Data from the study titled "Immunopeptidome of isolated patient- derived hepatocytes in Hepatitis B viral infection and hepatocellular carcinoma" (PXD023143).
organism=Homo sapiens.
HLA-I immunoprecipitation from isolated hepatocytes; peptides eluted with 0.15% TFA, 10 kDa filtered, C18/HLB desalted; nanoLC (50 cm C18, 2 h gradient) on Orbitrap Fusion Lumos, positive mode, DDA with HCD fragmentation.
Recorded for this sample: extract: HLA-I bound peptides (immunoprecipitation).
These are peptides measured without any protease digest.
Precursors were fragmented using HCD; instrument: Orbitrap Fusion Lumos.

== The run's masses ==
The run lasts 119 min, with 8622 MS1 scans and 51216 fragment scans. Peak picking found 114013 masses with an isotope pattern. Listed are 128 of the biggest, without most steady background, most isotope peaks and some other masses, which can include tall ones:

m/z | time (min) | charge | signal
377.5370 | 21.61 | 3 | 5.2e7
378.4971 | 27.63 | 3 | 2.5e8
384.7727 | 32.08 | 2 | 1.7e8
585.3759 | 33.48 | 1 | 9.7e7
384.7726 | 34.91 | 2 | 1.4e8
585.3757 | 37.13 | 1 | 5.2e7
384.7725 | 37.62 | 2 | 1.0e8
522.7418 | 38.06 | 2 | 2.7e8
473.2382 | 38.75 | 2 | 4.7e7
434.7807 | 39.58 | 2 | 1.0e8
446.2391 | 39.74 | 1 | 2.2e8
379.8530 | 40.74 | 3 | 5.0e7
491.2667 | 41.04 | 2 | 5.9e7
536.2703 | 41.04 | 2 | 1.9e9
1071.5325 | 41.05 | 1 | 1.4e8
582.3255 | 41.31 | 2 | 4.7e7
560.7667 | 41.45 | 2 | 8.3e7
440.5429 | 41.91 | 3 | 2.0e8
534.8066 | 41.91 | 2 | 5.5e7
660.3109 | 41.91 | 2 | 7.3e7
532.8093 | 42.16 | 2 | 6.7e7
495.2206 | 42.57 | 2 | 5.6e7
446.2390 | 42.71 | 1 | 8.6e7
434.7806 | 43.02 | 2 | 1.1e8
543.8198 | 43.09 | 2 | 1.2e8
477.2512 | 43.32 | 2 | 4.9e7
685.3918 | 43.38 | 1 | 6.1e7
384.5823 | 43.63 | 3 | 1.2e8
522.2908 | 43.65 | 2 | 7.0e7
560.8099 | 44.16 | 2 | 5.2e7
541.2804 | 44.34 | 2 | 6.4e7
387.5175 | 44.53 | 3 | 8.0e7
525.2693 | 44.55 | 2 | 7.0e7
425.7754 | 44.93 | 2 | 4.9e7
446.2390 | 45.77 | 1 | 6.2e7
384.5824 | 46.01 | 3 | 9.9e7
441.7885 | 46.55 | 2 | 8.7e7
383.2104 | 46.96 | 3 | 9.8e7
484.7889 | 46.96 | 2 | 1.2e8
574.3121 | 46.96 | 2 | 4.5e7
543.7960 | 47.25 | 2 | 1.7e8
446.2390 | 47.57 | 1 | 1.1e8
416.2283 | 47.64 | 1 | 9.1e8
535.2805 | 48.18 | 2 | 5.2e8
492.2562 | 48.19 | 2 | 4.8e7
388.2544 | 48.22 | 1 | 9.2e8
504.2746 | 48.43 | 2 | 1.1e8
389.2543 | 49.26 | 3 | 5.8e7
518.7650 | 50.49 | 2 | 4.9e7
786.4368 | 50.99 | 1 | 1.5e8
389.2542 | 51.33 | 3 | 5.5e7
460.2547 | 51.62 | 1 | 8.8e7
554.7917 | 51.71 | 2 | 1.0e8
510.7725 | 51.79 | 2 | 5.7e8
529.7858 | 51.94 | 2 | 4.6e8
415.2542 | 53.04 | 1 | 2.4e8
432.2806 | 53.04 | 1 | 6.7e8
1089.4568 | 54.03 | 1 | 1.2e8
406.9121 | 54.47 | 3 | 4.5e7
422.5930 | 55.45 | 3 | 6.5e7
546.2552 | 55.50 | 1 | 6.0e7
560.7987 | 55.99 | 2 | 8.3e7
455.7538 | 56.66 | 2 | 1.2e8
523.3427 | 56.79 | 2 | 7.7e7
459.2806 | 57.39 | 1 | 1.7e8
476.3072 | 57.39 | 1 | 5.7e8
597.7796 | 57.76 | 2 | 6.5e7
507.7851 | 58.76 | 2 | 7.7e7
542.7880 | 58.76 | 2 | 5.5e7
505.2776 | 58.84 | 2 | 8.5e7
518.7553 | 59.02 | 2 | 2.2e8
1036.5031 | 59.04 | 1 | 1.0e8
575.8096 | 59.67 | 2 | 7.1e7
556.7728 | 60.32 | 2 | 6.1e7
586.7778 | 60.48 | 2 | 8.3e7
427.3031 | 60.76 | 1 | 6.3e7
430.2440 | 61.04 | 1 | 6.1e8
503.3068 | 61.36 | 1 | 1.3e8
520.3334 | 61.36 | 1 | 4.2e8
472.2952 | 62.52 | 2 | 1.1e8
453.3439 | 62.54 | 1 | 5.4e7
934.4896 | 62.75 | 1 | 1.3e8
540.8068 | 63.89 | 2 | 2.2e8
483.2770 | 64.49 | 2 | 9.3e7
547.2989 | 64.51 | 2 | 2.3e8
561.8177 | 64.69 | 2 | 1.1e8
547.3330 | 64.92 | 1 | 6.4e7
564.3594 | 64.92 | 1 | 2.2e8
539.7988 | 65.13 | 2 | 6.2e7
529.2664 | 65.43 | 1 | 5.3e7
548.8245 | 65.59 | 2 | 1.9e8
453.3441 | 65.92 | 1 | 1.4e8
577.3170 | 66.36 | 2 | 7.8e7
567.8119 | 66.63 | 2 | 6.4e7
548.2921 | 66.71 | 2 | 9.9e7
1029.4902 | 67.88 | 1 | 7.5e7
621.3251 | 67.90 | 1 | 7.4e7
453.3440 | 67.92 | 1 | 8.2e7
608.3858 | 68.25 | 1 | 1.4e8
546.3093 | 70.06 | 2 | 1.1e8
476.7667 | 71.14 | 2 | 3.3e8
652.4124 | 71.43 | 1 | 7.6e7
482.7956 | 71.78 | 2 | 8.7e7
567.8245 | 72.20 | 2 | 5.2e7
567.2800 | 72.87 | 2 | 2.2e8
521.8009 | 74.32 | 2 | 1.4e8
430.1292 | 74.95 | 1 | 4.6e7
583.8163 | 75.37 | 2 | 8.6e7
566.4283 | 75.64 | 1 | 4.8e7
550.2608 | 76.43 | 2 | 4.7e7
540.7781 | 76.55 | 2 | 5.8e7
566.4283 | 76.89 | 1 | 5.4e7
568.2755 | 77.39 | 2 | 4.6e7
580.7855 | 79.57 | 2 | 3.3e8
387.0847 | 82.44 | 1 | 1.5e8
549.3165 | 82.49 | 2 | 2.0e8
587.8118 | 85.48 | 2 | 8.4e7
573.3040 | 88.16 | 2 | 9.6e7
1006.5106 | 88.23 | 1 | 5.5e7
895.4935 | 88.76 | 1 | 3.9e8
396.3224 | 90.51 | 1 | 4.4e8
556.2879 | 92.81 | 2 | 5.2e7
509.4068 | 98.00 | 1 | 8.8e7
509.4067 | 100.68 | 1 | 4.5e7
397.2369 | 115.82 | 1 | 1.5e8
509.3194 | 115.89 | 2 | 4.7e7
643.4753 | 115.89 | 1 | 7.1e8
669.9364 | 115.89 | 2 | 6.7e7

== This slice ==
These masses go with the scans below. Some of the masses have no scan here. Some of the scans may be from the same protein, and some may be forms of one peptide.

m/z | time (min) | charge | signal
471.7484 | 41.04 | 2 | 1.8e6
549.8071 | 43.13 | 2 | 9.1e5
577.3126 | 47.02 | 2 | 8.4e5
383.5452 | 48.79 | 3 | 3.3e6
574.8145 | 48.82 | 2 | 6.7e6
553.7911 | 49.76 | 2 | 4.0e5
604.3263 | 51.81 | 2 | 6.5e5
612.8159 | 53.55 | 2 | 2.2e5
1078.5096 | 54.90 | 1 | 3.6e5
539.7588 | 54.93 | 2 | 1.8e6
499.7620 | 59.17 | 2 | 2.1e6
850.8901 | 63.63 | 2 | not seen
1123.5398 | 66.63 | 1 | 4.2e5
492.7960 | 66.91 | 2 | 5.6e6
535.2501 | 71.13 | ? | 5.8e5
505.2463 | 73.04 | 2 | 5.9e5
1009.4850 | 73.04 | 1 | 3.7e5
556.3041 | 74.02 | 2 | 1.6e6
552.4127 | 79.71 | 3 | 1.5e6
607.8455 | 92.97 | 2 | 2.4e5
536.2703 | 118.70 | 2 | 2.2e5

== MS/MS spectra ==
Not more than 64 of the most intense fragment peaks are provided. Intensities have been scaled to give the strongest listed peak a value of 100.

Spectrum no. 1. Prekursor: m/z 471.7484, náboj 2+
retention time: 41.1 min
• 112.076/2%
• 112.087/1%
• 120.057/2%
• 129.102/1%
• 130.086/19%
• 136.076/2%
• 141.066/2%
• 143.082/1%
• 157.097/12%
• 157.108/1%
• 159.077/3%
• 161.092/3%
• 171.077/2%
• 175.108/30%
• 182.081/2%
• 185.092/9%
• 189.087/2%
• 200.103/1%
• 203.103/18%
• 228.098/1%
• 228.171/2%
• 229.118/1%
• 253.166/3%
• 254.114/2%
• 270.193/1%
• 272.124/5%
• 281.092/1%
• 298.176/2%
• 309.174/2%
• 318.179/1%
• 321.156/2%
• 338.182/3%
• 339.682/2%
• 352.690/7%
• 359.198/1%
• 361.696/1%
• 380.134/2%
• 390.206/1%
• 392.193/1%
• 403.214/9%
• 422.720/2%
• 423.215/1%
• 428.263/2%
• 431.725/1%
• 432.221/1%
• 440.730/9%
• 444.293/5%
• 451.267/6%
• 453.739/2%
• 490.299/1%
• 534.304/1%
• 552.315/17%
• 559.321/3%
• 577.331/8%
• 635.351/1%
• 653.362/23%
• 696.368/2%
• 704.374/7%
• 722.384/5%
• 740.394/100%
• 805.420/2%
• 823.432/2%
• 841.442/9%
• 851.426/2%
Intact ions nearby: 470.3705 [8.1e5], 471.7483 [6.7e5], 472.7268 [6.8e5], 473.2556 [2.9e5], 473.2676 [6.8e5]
Hits:
1. TTSTTLRY, probability 0.99
From: Cytochrome P450 2E1 (CYP2E1, P05181) (or a close relative)
Fragment ions:
m/z 112.087: imm R-NH3
m/z 136.076: imm Y
m/z 161.092: internal-TS-CO
m/z 171.077: internal-TS-H2O
m/z 175.108: a2+
m/z 182.081: y1+
m/z 185.092: b2-H2O+
m/z 189.087: internal-TS
m/z 203.103: b2+
m/z 270.193: internal-LR
m/z 272.124: b3-H2O+
m/z 318.179: y5-H2O++
m/z 321.156: y2-NH3+
m/z 338.182: y2+
m/z 361.696: y6-H2O++
m/z 451.267: y3+
m/z 534.304: y4-H2O+
m/z 552.315: y4+
m/z 635.351: y5-H2O+
m/z 653.362: y5+
m/z 722.384: y6-H2O+
m/z 740.394: y6+
m/z 823.432: y7-H2O+
m/z 841.442: y7+

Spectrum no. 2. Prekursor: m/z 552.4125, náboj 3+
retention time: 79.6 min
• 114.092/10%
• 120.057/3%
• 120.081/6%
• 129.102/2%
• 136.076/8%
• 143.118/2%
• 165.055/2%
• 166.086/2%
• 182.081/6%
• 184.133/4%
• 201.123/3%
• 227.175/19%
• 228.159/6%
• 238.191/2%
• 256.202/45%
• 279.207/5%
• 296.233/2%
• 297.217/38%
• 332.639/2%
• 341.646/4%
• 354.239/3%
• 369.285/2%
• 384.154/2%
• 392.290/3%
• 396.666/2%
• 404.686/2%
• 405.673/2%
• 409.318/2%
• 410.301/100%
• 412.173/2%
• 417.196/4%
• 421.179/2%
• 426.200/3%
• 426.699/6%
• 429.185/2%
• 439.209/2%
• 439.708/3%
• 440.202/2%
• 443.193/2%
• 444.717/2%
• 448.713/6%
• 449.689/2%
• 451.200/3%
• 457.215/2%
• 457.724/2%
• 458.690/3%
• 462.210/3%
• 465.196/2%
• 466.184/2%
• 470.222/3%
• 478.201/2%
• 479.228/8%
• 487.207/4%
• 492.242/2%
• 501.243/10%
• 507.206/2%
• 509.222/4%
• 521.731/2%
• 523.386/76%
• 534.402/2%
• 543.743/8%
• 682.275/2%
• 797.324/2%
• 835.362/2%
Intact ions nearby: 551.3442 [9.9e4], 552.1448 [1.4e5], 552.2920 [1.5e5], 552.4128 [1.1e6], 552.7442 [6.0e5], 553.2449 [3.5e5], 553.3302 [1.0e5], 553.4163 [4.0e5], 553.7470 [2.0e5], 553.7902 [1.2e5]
Hits: not identified

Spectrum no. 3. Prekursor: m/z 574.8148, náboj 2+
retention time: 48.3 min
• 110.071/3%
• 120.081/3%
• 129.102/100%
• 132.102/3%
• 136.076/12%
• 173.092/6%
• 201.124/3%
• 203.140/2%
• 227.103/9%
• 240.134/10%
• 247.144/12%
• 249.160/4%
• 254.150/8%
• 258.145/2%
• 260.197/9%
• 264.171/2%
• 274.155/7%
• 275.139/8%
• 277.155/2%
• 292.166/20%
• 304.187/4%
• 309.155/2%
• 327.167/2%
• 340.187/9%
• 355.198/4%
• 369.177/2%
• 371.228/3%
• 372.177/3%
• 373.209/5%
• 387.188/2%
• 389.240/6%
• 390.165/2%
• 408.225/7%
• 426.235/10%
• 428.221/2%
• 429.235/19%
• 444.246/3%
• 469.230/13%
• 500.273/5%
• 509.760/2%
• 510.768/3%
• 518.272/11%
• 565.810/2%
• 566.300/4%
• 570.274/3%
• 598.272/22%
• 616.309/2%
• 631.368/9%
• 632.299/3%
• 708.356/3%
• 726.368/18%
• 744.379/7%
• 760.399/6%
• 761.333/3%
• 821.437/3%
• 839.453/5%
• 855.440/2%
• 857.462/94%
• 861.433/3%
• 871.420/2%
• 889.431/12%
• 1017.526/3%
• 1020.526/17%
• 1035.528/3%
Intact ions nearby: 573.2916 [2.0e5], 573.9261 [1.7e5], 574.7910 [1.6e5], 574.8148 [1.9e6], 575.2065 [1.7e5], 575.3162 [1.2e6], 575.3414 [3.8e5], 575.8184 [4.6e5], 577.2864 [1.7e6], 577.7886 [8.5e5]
Hits:
1. KYPEIEEKL, probability 0.99
From: Cytochrome P450 2E1 (CYP2E1, P05181)
Fragment ions:
m/z 132.102: y1+
m/z 136.076: imm Y
m/z 227.103: internal-PE
m/z 240.134: internal-EK-H2O
m/z 258.145: internal-EK
m/z 260.197: y2+
m/z 264.171: a2+
m/z 274.155: b2-H2O+
m/z 275.139: b2-NH3+
m/z 292.166: b2+
m/z 340.187: internal-PEI
m/z 369.177: internal-EEK-H2O
m/z 371.228: y3-H2O+
m/z 372.177: internal-EIE
m/z 387.188: internal-EEK
m/z 389.240: y3+
m/z 390.165: internal-YPE
m/z 429.235: y7++
m/z 469.230: internal-PEIE
m/z 500.273: y4-H2O+
m/z 510.768: y8++
m/z 565.810: precursor-H2O++
m/z 566.300: precursor-NH3++
m/z 598.272: internal-PEIEE
m/z 631.368: y5+
m/z 726.368: internal-PEIEEK
m/z 839.453: y7-H2O+
m/z 857.462: y7+
m/z 861.433: a7+
m/z 871.420: b7-H2O+
m/z 889.431: b7+
m/z 1017.526: b8+
m/z 1020.526: y8+

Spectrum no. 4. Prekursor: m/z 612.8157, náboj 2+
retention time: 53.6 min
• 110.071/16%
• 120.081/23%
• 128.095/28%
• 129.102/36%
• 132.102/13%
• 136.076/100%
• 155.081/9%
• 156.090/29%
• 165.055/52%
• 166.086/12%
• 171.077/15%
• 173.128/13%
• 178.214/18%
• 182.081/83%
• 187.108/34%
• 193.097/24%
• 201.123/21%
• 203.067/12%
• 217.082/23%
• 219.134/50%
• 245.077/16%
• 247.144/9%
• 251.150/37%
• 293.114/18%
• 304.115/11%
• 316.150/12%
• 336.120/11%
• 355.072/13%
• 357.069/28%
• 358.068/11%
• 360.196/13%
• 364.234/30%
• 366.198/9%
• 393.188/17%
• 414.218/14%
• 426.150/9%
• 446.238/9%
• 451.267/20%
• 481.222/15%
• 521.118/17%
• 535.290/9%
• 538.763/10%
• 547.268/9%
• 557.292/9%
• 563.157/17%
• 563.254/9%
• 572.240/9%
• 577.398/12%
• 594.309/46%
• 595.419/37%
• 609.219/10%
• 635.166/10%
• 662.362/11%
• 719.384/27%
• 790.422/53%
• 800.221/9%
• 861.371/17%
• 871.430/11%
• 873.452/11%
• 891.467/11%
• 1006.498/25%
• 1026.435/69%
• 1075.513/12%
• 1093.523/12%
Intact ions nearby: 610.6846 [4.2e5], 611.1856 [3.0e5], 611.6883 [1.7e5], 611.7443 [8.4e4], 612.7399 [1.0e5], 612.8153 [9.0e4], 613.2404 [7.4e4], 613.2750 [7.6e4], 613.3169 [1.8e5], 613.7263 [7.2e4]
Hits:
1. IHISPNGATDSL, probability 0.99
From: Receptor-type tyrosine-protein phosphatase beta (PTPRB, P23467)
Fragment ions:
m/z 110.071: imm H
m/z 132.102: y1+
m/z 201.123: y2-H2O+
m/z 219.134: y2+
m/z 251.150: b2+
m/z 304.115: internal-TDS
m/z 316.150: y3-H2O+
m/z 360.196: b7++
m/z 364.234: b3+
m/z 446.238: b9++
m/z 451.267: b4+
m/z 547.268: b11++
m/z 662.362: b6+
m/z 719.384: b7+
m/z 790.422: b8+
m/z 873.452: b9-H2O+
m/z 891.467: b9+
m/z 1006.498: b10+
m/z 1075.513: b11-H2O+
m/z 1093.523: b11+

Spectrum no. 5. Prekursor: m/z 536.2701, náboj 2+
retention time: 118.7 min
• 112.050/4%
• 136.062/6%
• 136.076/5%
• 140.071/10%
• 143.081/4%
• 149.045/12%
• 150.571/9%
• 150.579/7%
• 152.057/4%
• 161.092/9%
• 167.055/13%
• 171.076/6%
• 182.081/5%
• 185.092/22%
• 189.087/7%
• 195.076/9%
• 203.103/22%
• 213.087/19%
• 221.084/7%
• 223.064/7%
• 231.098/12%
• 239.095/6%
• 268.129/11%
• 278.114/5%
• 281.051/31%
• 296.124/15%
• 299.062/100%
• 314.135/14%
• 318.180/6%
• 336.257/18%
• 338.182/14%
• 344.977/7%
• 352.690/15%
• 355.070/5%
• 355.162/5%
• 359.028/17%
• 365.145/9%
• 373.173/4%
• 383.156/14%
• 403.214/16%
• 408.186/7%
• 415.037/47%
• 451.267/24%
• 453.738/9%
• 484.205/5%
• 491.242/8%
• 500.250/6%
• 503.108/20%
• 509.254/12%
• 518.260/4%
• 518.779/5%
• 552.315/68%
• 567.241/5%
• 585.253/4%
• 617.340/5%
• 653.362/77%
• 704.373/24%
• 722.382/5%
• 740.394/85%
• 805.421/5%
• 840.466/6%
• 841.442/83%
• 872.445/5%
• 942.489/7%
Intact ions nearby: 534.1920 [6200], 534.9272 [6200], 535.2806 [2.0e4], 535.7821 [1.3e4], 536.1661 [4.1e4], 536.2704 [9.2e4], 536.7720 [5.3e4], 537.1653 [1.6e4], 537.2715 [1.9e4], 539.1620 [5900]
Against scan 1, this peptide measures about 129.04 Da heavier. Recurring here: that scan's y1+, y2+, y3+, y4+, y5+, y6+ and y7+.
Hits:
1. ETTSTTLRY, probability 0.99
From: Cytochrome P450 2E1 (CYP2E1, P05181) (or a close relative)
Fragment ions:
m/z 136.076: imm Y
m/z 161.092: internal-TS-CO
m/z 171.076: internal-TS-H2O
m/z 182.081: y1+
m/z 189.087: internal-TS
m/z 203.103: a2+
m/z 213.087: b2-H2O+
m/z 231.098: b2+
m/z 314.135: b3-H2O+
m/z 318.180: y5-H2O++
m/z 338.182: y2+
m/z 451.267: y3+
m/z 552.315: y4+
m/z 653.362: y5+
m/z 722.382: y6-H2O+
m/z 740.394: y6+
m/z 841.442: y7+
m/z 872.445: b8-H2O+
m/z 942.489: y8+

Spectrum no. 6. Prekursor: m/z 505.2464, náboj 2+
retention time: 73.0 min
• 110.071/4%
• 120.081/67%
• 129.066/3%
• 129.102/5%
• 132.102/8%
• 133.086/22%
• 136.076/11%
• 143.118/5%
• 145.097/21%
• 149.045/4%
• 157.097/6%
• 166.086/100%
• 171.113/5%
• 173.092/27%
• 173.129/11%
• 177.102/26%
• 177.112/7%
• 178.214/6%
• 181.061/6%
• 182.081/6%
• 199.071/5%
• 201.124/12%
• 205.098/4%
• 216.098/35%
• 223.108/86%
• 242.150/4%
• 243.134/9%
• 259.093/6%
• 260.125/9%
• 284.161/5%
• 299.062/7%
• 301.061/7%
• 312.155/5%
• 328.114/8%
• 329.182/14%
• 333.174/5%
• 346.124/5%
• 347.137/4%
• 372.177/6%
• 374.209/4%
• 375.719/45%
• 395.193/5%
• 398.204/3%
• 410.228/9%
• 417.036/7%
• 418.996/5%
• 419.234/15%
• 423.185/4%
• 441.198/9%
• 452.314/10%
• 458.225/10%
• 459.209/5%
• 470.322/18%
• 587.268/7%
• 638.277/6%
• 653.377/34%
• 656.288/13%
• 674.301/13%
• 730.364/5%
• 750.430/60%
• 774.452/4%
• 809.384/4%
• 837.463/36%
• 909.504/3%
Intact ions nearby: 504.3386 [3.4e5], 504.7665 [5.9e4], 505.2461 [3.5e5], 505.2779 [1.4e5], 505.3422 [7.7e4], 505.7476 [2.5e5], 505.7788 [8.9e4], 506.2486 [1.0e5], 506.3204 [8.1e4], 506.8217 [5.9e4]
Hits:
1. SQIEESLGF, probability 0.99
From: SAM and SH3 domain-containing protein 1 (SASH1, O94885)
Fragment ions:
m/z 120.081: imm F
m/z 166.086: y1+
m/z 199.071: b2-NH3+
m/z 205.098: y2-H2O+
m/z 216.098: b2+
m/z 223.108: y2+
m/z 312.155: b3-NH3+
m/z 328.114: internal-EES-H2O
m/z 329.182: b3+
m/z 346.124: internal-EES
m/z 372.177: internal-IEE
m/z 441.198: b4-NH3+
m/z 458.225: b4+
m/z 459.209: internal-IEES
m/z 587.268: b5+
m/z 656.288: b6-H2O+
m/z 674.301: b6+

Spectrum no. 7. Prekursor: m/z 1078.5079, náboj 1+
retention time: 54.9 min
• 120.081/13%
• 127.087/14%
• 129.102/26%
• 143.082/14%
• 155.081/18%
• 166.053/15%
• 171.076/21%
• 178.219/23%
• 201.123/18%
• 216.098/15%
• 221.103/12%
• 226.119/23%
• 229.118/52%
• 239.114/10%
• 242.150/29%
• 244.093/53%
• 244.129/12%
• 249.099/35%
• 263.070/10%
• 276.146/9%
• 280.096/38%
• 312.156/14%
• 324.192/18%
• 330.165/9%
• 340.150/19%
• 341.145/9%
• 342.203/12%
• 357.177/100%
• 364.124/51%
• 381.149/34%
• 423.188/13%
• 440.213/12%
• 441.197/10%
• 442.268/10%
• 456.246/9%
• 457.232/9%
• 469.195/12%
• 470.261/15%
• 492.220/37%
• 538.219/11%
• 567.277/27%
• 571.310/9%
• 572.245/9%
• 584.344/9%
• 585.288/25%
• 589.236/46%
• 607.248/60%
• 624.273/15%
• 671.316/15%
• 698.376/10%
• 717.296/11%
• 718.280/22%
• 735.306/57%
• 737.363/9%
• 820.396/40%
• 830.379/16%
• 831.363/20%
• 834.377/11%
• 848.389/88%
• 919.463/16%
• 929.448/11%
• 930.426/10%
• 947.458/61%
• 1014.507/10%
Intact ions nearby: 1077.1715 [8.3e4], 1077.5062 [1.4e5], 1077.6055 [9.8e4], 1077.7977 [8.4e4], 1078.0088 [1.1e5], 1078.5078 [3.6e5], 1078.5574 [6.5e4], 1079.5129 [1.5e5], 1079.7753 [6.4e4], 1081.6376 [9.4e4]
Hits:
1. EVIQDLTNM[Oxidation], probability 0.99
From: Protein argonaute-4 (AGO4, Q9HCK5)
Fragment ions:
m/z 166.053: y1+
m/z 201.123: a2+
m/z 216.098: y2-CH4SO+
m/z 229.118: b2+
m/z 280.096: y2+
m/z 342.203: b3+
m/z 442.268: a4+
m/z 470.261: b4+
m/z 567.277: b5-H2O+
m/z 585.288: b5+
m/z 698.376: b6+
m/z 1014.507: precursor-CH4SO+

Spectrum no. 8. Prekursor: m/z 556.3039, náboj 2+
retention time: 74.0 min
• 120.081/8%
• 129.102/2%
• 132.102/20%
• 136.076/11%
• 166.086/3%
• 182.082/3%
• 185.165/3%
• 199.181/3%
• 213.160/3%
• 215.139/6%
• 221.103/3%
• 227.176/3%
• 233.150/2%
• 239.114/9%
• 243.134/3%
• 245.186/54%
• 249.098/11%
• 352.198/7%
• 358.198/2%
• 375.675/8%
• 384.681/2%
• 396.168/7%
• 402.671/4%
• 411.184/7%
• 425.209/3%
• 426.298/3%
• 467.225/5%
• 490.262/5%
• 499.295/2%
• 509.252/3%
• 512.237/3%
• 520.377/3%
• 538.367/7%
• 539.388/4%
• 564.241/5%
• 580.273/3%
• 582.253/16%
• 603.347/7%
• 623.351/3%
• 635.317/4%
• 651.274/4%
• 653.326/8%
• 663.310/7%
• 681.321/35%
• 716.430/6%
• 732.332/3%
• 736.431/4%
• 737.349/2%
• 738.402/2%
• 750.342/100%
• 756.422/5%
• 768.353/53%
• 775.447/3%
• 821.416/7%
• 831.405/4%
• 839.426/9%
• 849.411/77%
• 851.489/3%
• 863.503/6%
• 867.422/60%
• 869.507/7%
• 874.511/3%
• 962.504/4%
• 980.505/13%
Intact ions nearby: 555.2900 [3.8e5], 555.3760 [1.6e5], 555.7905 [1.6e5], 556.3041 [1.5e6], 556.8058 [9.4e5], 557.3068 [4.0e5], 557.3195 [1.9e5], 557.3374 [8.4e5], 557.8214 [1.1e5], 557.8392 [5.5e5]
Hits:
1. THLDDVSVLL, probability 0.99
From: cGMP-dependent 3',5'-cyclic phosphodiesterase (PDE2A, O00408)
Fragment ions:
m/z 132.102: y1+
m/z 185.165: internal-VL-CO
m/z 213.160: internal-VL
m/z 221.103: b2-H2O+
m/z 227.176: y2-H2O+
m/z 239.114: b2+
m/z 245.186: y2+
m/z 352.198: b3+
m/z 375.675: b7-H2O++
m/z 384.681: b7++
m/z 425.209: b8-H2O++
m/z 467.225: b4+
m/z 564.241: b5-H2O+
m/z 582.253: b5+
m/z 653.326: a6+
m/z 663.310: b6-H2O+
m/z 681.321: b6+
m/z 750.342: b7-H2O+
m/z 768.353: b7+
m/z 839.426: a8+
m/z 849.411: b8-H2O+
m/z 867.422: b8+
m/z 980.505: b9+

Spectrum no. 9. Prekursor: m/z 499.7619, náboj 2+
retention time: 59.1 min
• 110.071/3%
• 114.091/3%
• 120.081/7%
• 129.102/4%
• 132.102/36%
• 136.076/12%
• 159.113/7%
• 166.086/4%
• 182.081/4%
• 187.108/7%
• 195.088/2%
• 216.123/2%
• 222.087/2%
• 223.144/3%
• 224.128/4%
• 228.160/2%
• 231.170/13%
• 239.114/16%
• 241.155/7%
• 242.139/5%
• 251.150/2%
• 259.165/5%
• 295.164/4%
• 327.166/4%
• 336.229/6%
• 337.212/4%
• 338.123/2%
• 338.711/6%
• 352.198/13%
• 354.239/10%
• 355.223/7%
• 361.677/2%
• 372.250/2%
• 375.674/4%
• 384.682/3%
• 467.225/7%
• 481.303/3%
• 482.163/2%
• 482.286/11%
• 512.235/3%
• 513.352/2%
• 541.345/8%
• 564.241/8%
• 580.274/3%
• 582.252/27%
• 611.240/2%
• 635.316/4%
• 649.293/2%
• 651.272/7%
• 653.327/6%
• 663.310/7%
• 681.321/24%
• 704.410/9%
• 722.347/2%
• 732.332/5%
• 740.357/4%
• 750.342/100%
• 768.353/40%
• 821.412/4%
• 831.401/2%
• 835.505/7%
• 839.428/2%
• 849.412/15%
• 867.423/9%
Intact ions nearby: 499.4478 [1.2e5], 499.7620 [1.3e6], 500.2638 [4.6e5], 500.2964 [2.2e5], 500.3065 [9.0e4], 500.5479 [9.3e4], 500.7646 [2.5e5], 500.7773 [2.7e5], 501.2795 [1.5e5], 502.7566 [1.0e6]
Compared with scan 8, this peptide measures about 113.08 Da lighter. Recurring here: scan 8's b3+, b4+, b5+, b6+, b7+, b7++, b8+ and y1+.
Hits:
1. THLDDVSVL, probability 0.99
From: cGMP-dependent 3',5'-cyclic phosphodiesterase (PDE2A, O00408)
Fragment ions:
m/z 110.071: imm H
m/z 114.091: y1-H2O+
m/z 132.102: y1+
m/z 159.113: internal-VS-CO
m/z 187.108: internal-VS
m/z 231.170: y2+
m/z 239.114: b2+
m/z 251.150: internal-HL
m/z 352.198: b3+
m/z 375.674: b7-H2O++
m/z 384.682: b7++
m/z 467.225: b4+
m/z 564.241: b5-H2O+
m/z 582.252: b5+
m/z 653.327: a6+
m/z 663.310: b6-H2O+
m/z 681.321: b6+
m/z 740.357: a7+
m/z 750.342: b7-H2O+
m/z 768.353: b7+
m/z 839.428: a8+
m/z 849.412: b8-H2O+
m/z 867.423: b8+

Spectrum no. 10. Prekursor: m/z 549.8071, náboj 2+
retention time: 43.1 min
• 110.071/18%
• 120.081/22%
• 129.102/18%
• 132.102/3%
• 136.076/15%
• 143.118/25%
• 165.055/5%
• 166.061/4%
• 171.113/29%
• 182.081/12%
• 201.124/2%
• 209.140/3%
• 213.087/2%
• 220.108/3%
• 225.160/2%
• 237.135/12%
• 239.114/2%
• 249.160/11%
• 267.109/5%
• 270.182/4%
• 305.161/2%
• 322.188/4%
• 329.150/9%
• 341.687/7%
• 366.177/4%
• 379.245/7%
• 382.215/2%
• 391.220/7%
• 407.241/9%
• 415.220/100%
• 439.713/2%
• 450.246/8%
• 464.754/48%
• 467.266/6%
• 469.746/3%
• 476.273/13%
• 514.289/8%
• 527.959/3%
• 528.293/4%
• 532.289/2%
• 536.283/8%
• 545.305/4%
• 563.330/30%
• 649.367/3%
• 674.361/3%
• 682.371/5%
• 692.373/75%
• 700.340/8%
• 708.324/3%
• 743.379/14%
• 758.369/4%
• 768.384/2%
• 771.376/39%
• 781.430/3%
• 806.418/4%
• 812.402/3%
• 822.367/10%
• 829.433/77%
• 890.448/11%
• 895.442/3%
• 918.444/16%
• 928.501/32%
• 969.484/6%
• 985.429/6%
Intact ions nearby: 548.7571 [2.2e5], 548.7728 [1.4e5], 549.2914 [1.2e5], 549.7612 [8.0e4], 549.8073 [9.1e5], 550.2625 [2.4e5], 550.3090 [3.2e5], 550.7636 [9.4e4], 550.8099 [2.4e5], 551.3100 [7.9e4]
Hits:
1. AVVHEIQRF, probability 0.99
From: Cytochrome P450 2E1 (CYP2E1, P05181)
Fragment ions:
m/z 110.071: imm H
m/z 120.081: imm F
m/z 143.118: a2+
m/z 171.113: b2+
m/z 209.140: internal-VH-CO
m/z 237.135: internal-VH
m/z 239.114: internal-HE-CO
m/z 267.109: internal-HE
m/z 270.182: b3+
m/z 305.161: y2-NH3+
m/z 322.188: y2+
m/z 366.177: internal-VHE
m/z 379.245: a4+
m/z 407.241: b4+
m/z 415.220: y6++
m/z 450.246: y3+
m/z 464.754: y7++
m/z 467.266: b8++
m/z 514.289: y8++
m/z 536.283: b5+
m/z 563.330: y4+
m/z 649.367: b6+
m/z 674.361: y5-H2O+
m/z 692.373: y5+
m/z 812.402: y6-NH3+
m/z 829.433: y6+
m/z 928.501: y7+

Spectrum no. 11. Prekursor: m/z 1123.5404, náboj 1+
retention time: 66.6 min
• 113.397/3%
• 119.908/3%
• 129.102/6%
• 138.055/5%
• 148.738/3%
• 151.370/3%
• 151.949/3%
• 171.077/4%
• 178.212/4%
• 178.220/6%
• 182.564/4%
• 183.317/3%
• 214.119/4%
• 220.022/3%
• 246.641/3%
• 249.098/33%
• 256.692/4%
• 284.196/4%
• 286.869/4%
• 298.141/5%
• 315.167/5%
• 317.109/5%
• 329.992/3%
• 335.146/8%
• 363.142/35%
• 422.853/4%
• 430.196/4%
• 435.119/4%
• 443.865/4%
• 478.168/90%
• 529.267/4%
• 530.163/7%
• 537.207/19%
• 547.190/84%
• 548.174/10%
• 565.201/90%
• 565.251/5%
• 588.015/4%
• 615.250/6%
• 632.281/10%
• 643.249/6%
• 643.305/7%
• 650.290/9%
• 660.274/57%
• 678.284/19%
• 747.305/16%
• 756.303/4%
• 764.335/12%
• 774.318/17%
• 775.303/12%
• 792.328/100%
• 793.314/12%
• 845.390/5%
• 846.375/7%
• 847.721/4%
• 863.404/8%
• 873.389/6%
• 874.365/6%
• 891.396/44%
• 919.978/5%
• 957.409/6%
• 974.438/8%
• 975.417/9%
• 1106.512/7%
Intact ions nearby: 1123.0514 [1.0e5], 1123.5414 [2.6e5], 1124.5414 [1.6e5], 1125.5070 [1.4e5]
Hits:
1. [Gln->pyro-Glu]-QHNDSLNVTL, probability 0.99
From: Phosphatidylinositol 3-kinase regulatory subunit alpha (PIK3R1, P27986)
Fragment ions:
m/z 214.119: internal-NV
m/z 249.098: b2+
m/z 315.167: internal-SLN
m/z 317.109: internal-NDS
m/z 335.146: a3+
m/z 363.142: b3+
m/z 430.196: internal-NDSL
m/z 478.168: b4+
m/z 537.207: a5+
m/z 547.190: b5-H2O+
m/z 548.174: b5-NH3+
m/z 565.201: b5+
m/z 650.290: a6+
m/z 660.274: b6-H2O+
m/z 678.284: b6+
m/z 764.335: a7+
m/z 774.318: b7-H2O+
m/z 775.303: b7-NH3+
m/z 792.328: b7+
m/z 863.404: a8+
m/z 873.389: b8-H2O+
m/z 874.365: b8-NH3+
m/z 891.396: b8+
m/z 974.438: b9-H2O+
m/z 975.417: b9-NH3+
m/z 1106.512: precursor-NH3+

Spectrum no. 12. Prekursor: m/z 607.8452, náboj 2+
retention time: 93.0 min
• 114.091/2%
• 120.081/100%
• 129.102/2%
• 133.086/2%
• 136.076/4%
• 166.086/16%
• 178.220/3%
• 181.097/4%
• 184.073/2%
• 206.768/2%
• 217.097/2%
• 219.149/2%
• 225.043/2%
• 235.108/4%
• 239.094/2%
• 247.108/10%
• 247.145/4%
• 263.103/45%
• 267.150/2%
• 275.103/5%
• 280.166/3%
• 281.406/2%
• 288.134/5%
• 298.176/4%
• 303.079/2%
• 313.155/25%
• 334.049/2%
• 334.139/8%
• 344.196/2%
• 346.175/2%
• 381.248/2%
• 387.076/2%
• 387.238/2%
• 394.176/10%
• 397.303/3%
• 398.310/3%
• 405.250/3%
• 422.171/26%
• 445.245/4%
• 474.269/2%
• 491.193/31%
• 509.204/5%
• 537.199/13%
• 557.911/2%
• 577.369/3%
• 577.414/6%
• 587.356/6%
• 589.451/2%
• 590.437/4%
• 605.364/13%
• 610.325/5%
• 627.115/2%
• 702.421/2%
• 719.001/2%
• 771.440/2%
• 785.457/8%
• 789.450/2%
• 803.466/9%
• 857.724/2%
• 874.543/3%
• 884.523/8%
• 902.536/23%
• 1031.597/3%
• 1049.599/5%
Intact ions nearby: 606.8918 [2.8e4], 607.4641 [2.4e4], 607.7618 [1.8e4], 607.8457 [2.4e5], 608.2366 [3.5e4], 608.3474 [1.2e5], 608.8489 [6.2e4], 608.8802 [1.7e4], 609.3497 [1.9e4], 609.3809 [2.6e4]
Hits:
1. KYLSIPTVFF, probability 0.99
From: UDP-glucuronosyltransferase 1A3 (UGT1A3, P35503)
Fragment ions:
m/z 120.081: imm F
m/z 136.076: imm Y
m/z 166.086: y1+
m/z 219.149: internal-VF-CO
m/z 247.145: internal-VF
m/z 280.166: internal-SIP-H2O
m/z 298.176: internal-SIP
m/z 313.155: y2+
m/z 387.238: b3-H2O+
m/z 405.250: b3+
m/z 445.245: internal-PTVF
m/z 474.269: b4-H2O+
m/z 577.369: a5+
m/z 587.356: b5-H2O+
m/z 605.364: b5+
m/z 610.325: y5+
m/z 702.421: b6+
m/z 785.457: b7-H2O+
m/z 803.466: b7+
m/z 874.543: a8+
m/z 884.523: b8-H2O+
m/z 902.536: b8+
m/z 1031.597: b9-H2O+
m/z 1049.599: b9+

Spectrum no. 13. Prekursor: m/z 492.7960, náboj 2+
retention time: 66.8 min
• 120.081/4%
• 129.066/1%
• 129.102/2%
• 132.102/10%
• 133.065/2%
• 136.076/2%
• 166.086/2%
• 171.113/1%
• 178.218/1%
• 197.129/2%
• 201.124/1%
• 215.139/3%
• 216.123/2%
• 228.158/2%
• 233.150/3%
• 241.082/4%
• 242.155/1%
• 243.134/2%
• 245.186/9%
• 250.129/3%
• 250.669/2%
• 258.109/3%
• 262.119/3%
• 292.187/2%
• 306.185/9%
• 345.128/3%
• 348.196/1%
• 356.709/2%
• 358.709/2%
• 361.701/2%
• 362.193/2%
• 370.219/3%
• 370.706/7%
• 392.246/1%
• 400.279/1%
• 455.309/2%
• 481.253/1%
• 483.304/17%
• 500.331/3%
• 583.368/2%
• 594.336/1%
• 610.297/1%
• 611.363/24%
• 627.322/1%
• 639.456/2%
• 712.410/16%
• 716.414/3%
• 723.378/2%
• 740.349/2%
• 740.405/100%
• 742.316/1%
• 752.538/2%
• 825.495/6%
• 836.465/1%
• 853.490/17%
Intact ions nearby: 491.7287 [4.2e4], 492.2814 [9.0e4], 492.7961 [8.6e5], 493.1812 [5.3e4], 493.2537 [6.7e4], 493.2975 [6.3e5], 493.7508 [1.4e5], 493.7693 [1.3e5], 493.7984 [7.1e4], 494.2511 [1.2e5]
Hits:
1. VRNLQELL, probability 0.50
2. ARAALQELL, probability 0.35
3. something else, probability 0.15
Fragment ions for the first candidate:
m/z 132.102: y1+
m/z 215.139: internal-EL-CO
m/z 233.150: b4-H2O++
m/z 242.155: b4++
m/z 243.134: internal-EL
m/z 245.186: y2+
m/z 258.109: internal-QE
m/z 306.185: b5++
m/z 361.701: b6-H2O++
m/z 362.193: b6-NH3++
m/z 370.219: b3+
m/z 370.706: b6++
m/z 455.309: a4+
m/z 483.304: b4+
m/z 583.368: a5+
m/z 594.336: b5-NH3+
m/z 611.363: b5+
m/z 712.410: a6+
m/z 723.378: b6-NH3+
m/z 740.405: b6+
m/z 825.495: a7+
m/z 836.465: b7-NH3+
m/z 853.490: b7+

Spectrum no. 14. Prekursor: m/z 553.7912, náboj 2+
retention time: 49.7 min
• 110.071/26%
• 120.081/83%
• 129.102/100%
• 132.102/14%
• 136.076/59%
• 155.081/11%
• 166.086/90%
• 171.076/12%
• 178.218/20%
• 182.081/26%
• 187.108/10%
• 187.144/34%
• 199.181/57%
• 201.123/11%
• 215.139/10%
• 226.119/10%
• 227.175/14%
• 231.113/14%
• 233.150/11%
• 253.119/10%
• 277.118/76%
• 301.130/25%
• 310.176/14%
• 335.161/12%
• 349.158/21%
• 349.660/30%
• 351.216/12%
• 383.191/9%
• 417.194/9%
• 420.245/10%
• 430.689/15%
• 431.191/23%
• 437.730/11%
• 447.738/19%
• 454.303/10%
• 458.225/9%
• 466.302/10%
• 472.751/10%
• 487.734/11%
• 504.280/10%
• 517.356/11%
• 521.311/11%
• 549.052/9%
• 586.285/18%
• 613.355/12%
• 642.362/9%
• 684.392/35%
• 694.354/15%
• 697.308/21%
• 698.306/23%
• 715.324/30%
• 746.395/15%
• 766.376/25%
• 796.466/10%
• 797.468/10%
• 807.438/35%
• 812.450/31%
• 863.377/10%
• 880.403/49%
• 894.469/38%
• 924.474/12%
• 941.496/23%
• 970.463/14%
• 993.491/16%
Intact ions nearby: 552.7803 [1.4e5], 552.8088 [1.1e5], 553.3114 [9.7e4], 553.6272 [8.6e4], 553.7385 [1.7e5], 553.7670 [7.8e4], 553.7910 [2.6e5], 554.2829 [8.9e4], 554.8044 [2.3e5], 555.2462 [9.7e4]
Hits:
1. LLKEEAQEF, probability 0.98
From: Ecto-ADP-ribosyltransferase 4 (ART4, Q93070)
Fragment ions:
m/z 120.081: imm F
m/z 166.086: y1+
m/z 199.181: a2+
m/z 227.175: b2+
m/z 277.118: y2-H2O+
m/z 458.225: internal-KEEA
m/z 466.302: b4-H2O+
m/z 613.355: b5+
m/z 684.392: b6+
m/z 812.450: b7+
m/z 863.377: y7-NH3+
m/z 880.403: y7+
m/z 924.474: b8-NH3+
m/z 941.496: b8+
m/z 993.491: y8+

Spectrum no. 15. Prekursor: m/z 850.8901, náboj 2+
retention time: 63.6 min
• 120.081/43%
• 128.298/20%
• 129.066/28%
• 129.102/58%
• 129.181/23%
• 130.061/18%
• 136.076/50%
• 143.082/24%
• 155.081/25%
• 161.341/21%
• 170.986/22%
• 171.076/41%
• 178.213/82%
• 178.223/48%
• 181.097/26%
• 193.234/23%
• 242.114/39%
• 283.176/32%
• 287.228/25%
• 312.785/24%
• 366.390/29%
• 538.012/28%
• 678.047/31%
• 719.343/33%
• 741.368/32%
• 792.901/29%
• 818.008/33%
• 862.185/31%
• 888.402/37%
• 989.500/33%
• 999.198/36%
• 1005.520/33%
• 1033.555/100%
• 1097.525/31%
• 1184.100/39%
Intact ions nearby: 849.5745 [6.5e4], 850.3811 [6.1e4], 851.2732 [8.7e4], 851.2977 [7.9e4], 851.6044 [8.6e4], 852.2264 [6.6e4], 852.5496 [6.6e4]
Hits: none found

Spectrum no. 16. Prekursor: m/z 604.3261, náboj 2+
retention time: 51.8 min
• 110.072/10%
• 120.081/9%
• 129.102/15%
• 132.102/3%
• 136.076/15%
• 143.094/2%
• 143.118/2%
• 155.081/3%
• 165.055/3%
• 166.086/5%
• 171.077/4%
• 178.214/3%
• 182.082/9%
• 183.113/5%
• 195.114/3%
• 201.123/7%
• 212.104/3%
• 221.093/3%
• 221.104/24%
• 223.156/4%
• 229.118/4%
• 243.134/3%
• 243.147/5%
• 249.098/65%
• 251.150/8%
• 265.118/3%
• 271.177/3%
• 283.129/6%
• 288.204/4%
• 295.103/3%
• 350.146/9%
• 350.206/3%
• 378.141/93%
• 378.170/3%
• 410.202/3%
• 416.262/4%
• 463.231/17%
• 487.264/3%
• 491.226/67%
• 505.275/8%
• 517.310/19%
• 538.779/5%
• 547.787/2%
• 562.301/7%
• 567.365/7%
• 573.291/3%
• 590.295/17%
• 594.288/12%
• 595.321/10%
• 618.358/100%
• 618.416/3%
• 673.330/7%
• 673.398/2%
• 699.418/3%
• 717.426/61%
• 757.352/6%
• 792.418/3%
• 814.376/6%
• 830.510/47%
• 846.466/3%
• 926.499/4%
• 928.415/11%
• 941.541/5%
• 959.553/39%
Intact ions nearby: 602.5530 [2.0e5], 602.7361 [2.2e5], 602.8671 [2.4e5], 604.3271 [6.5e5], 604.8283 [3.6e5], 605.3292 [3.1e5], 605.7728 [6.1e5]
Hits:
1. [Gln->pyro-Glu]-QHELVTTQRL, probability 0.99
From: HAUS augmin-like complex subunit 8 (HAUS8, Q9BT25)
Fragment ions:
m/z 110.072: imm H
m/z 132.102: y1+
m/z 183.113: internal-VT-H2O
m/z 201.123: internal-VT
m/z 221.104: a2+
m/z 243.134: internal-EL
m/z 249.098: b2+
m/z 271.177: y2-NH3+
m/z 288.204: y2+
m/z 350.146: a3+
m/z 378.141: b3+
m/z 416.262: y3+
m/z 463.231: a4+
m/z 487.264: internal-TTQR
m/z 491.226: b4+
m/z 517.310: y4+
m/z 538.779: b9++
m/z 562.301: a5+
m/z 590.295: b5+
m/z 595.321: precursor-H2O++
m/z 618.358: y5+
m/z 673.330: b6-H2O+
m/z 699.418: y6-H2O+
m/z 717.426: y6+
m/z 830.510: y7+
m/z 941.541: y8-H2O+
m/z 959.553: y8+

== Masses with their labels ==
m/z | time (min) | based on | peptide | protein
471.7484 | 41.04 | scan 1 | TTSTTLRY | CYP2E1 (or a close relative)
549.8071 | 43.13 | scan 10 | AVVHEIQRF | CYP2E1
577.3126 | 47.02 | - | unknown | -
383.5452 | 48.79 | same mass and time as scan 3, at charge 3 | KYPEIEEKL | CYP2E1
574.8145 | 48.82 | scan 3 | KYPEIEEKL | CYP2E1
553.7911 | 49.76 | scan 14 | LLKEEAQEF | ART4
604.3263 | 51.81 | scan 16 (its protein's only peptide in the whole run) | [Gln->pyro-Glu]-QHELVTTQRL | HAUS8 (rests on one peptide)
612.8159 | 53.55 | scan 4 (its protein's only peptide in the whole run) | IHISPNGATDSL | PTPRB (rests on one peptide)
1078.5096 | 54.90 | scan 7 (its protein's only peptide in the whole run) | EVIQDLTNM[Oxidation] | AGO4 (rests on one peptide)
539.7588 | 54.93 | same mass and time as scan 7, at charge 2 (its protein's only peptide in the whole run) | EVIQDLTNM[Oxidation] | AGO4 (rests on one peptide)
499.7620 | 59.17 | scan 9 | THLDDVSVL | PDE2A
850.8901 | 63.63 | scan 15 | unknown | -
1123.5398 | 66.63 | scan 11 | [Gln->pyro-Glu]-QHNDSLNVTL | PIK3R1
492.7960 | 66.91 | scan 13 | VRNLQELL (uncertain) | -
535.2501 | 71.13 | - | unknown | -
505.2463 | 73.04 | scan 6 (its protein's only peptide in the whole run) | SQIEESLGF | SASH1 (rests on one peptide)
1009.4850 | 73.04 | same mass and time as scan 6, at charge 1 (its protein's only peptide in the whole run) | SQIEESLGF | SASH1 (rests on one peptide)
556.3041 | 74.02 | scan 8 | THLDDVSVLL | PDE2A
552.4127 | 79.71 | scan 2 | unknown | -
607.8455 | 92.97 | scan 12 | KYLSIPTVFF | UGT1A3
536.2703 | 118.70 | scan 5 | ETTSTTLRY | CYP2E1 (or a close relative)

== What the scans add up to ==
- Scans 1, 3, 5 and 10: 4 peptides of Cytochrome P450 2E1 (CYP2E1, P05181). These scans cover residues 302-310, 317-325 and 352-360 of its 493 residues. 2 of the peptides could also come from a close relative.
- Scans 8 and 9: 2 peptides of cGMP-dependent 3',5'-cyclic phosphodiesterase (PDE2A, O00408). These scans cover residues 405-414 of its 941 residues.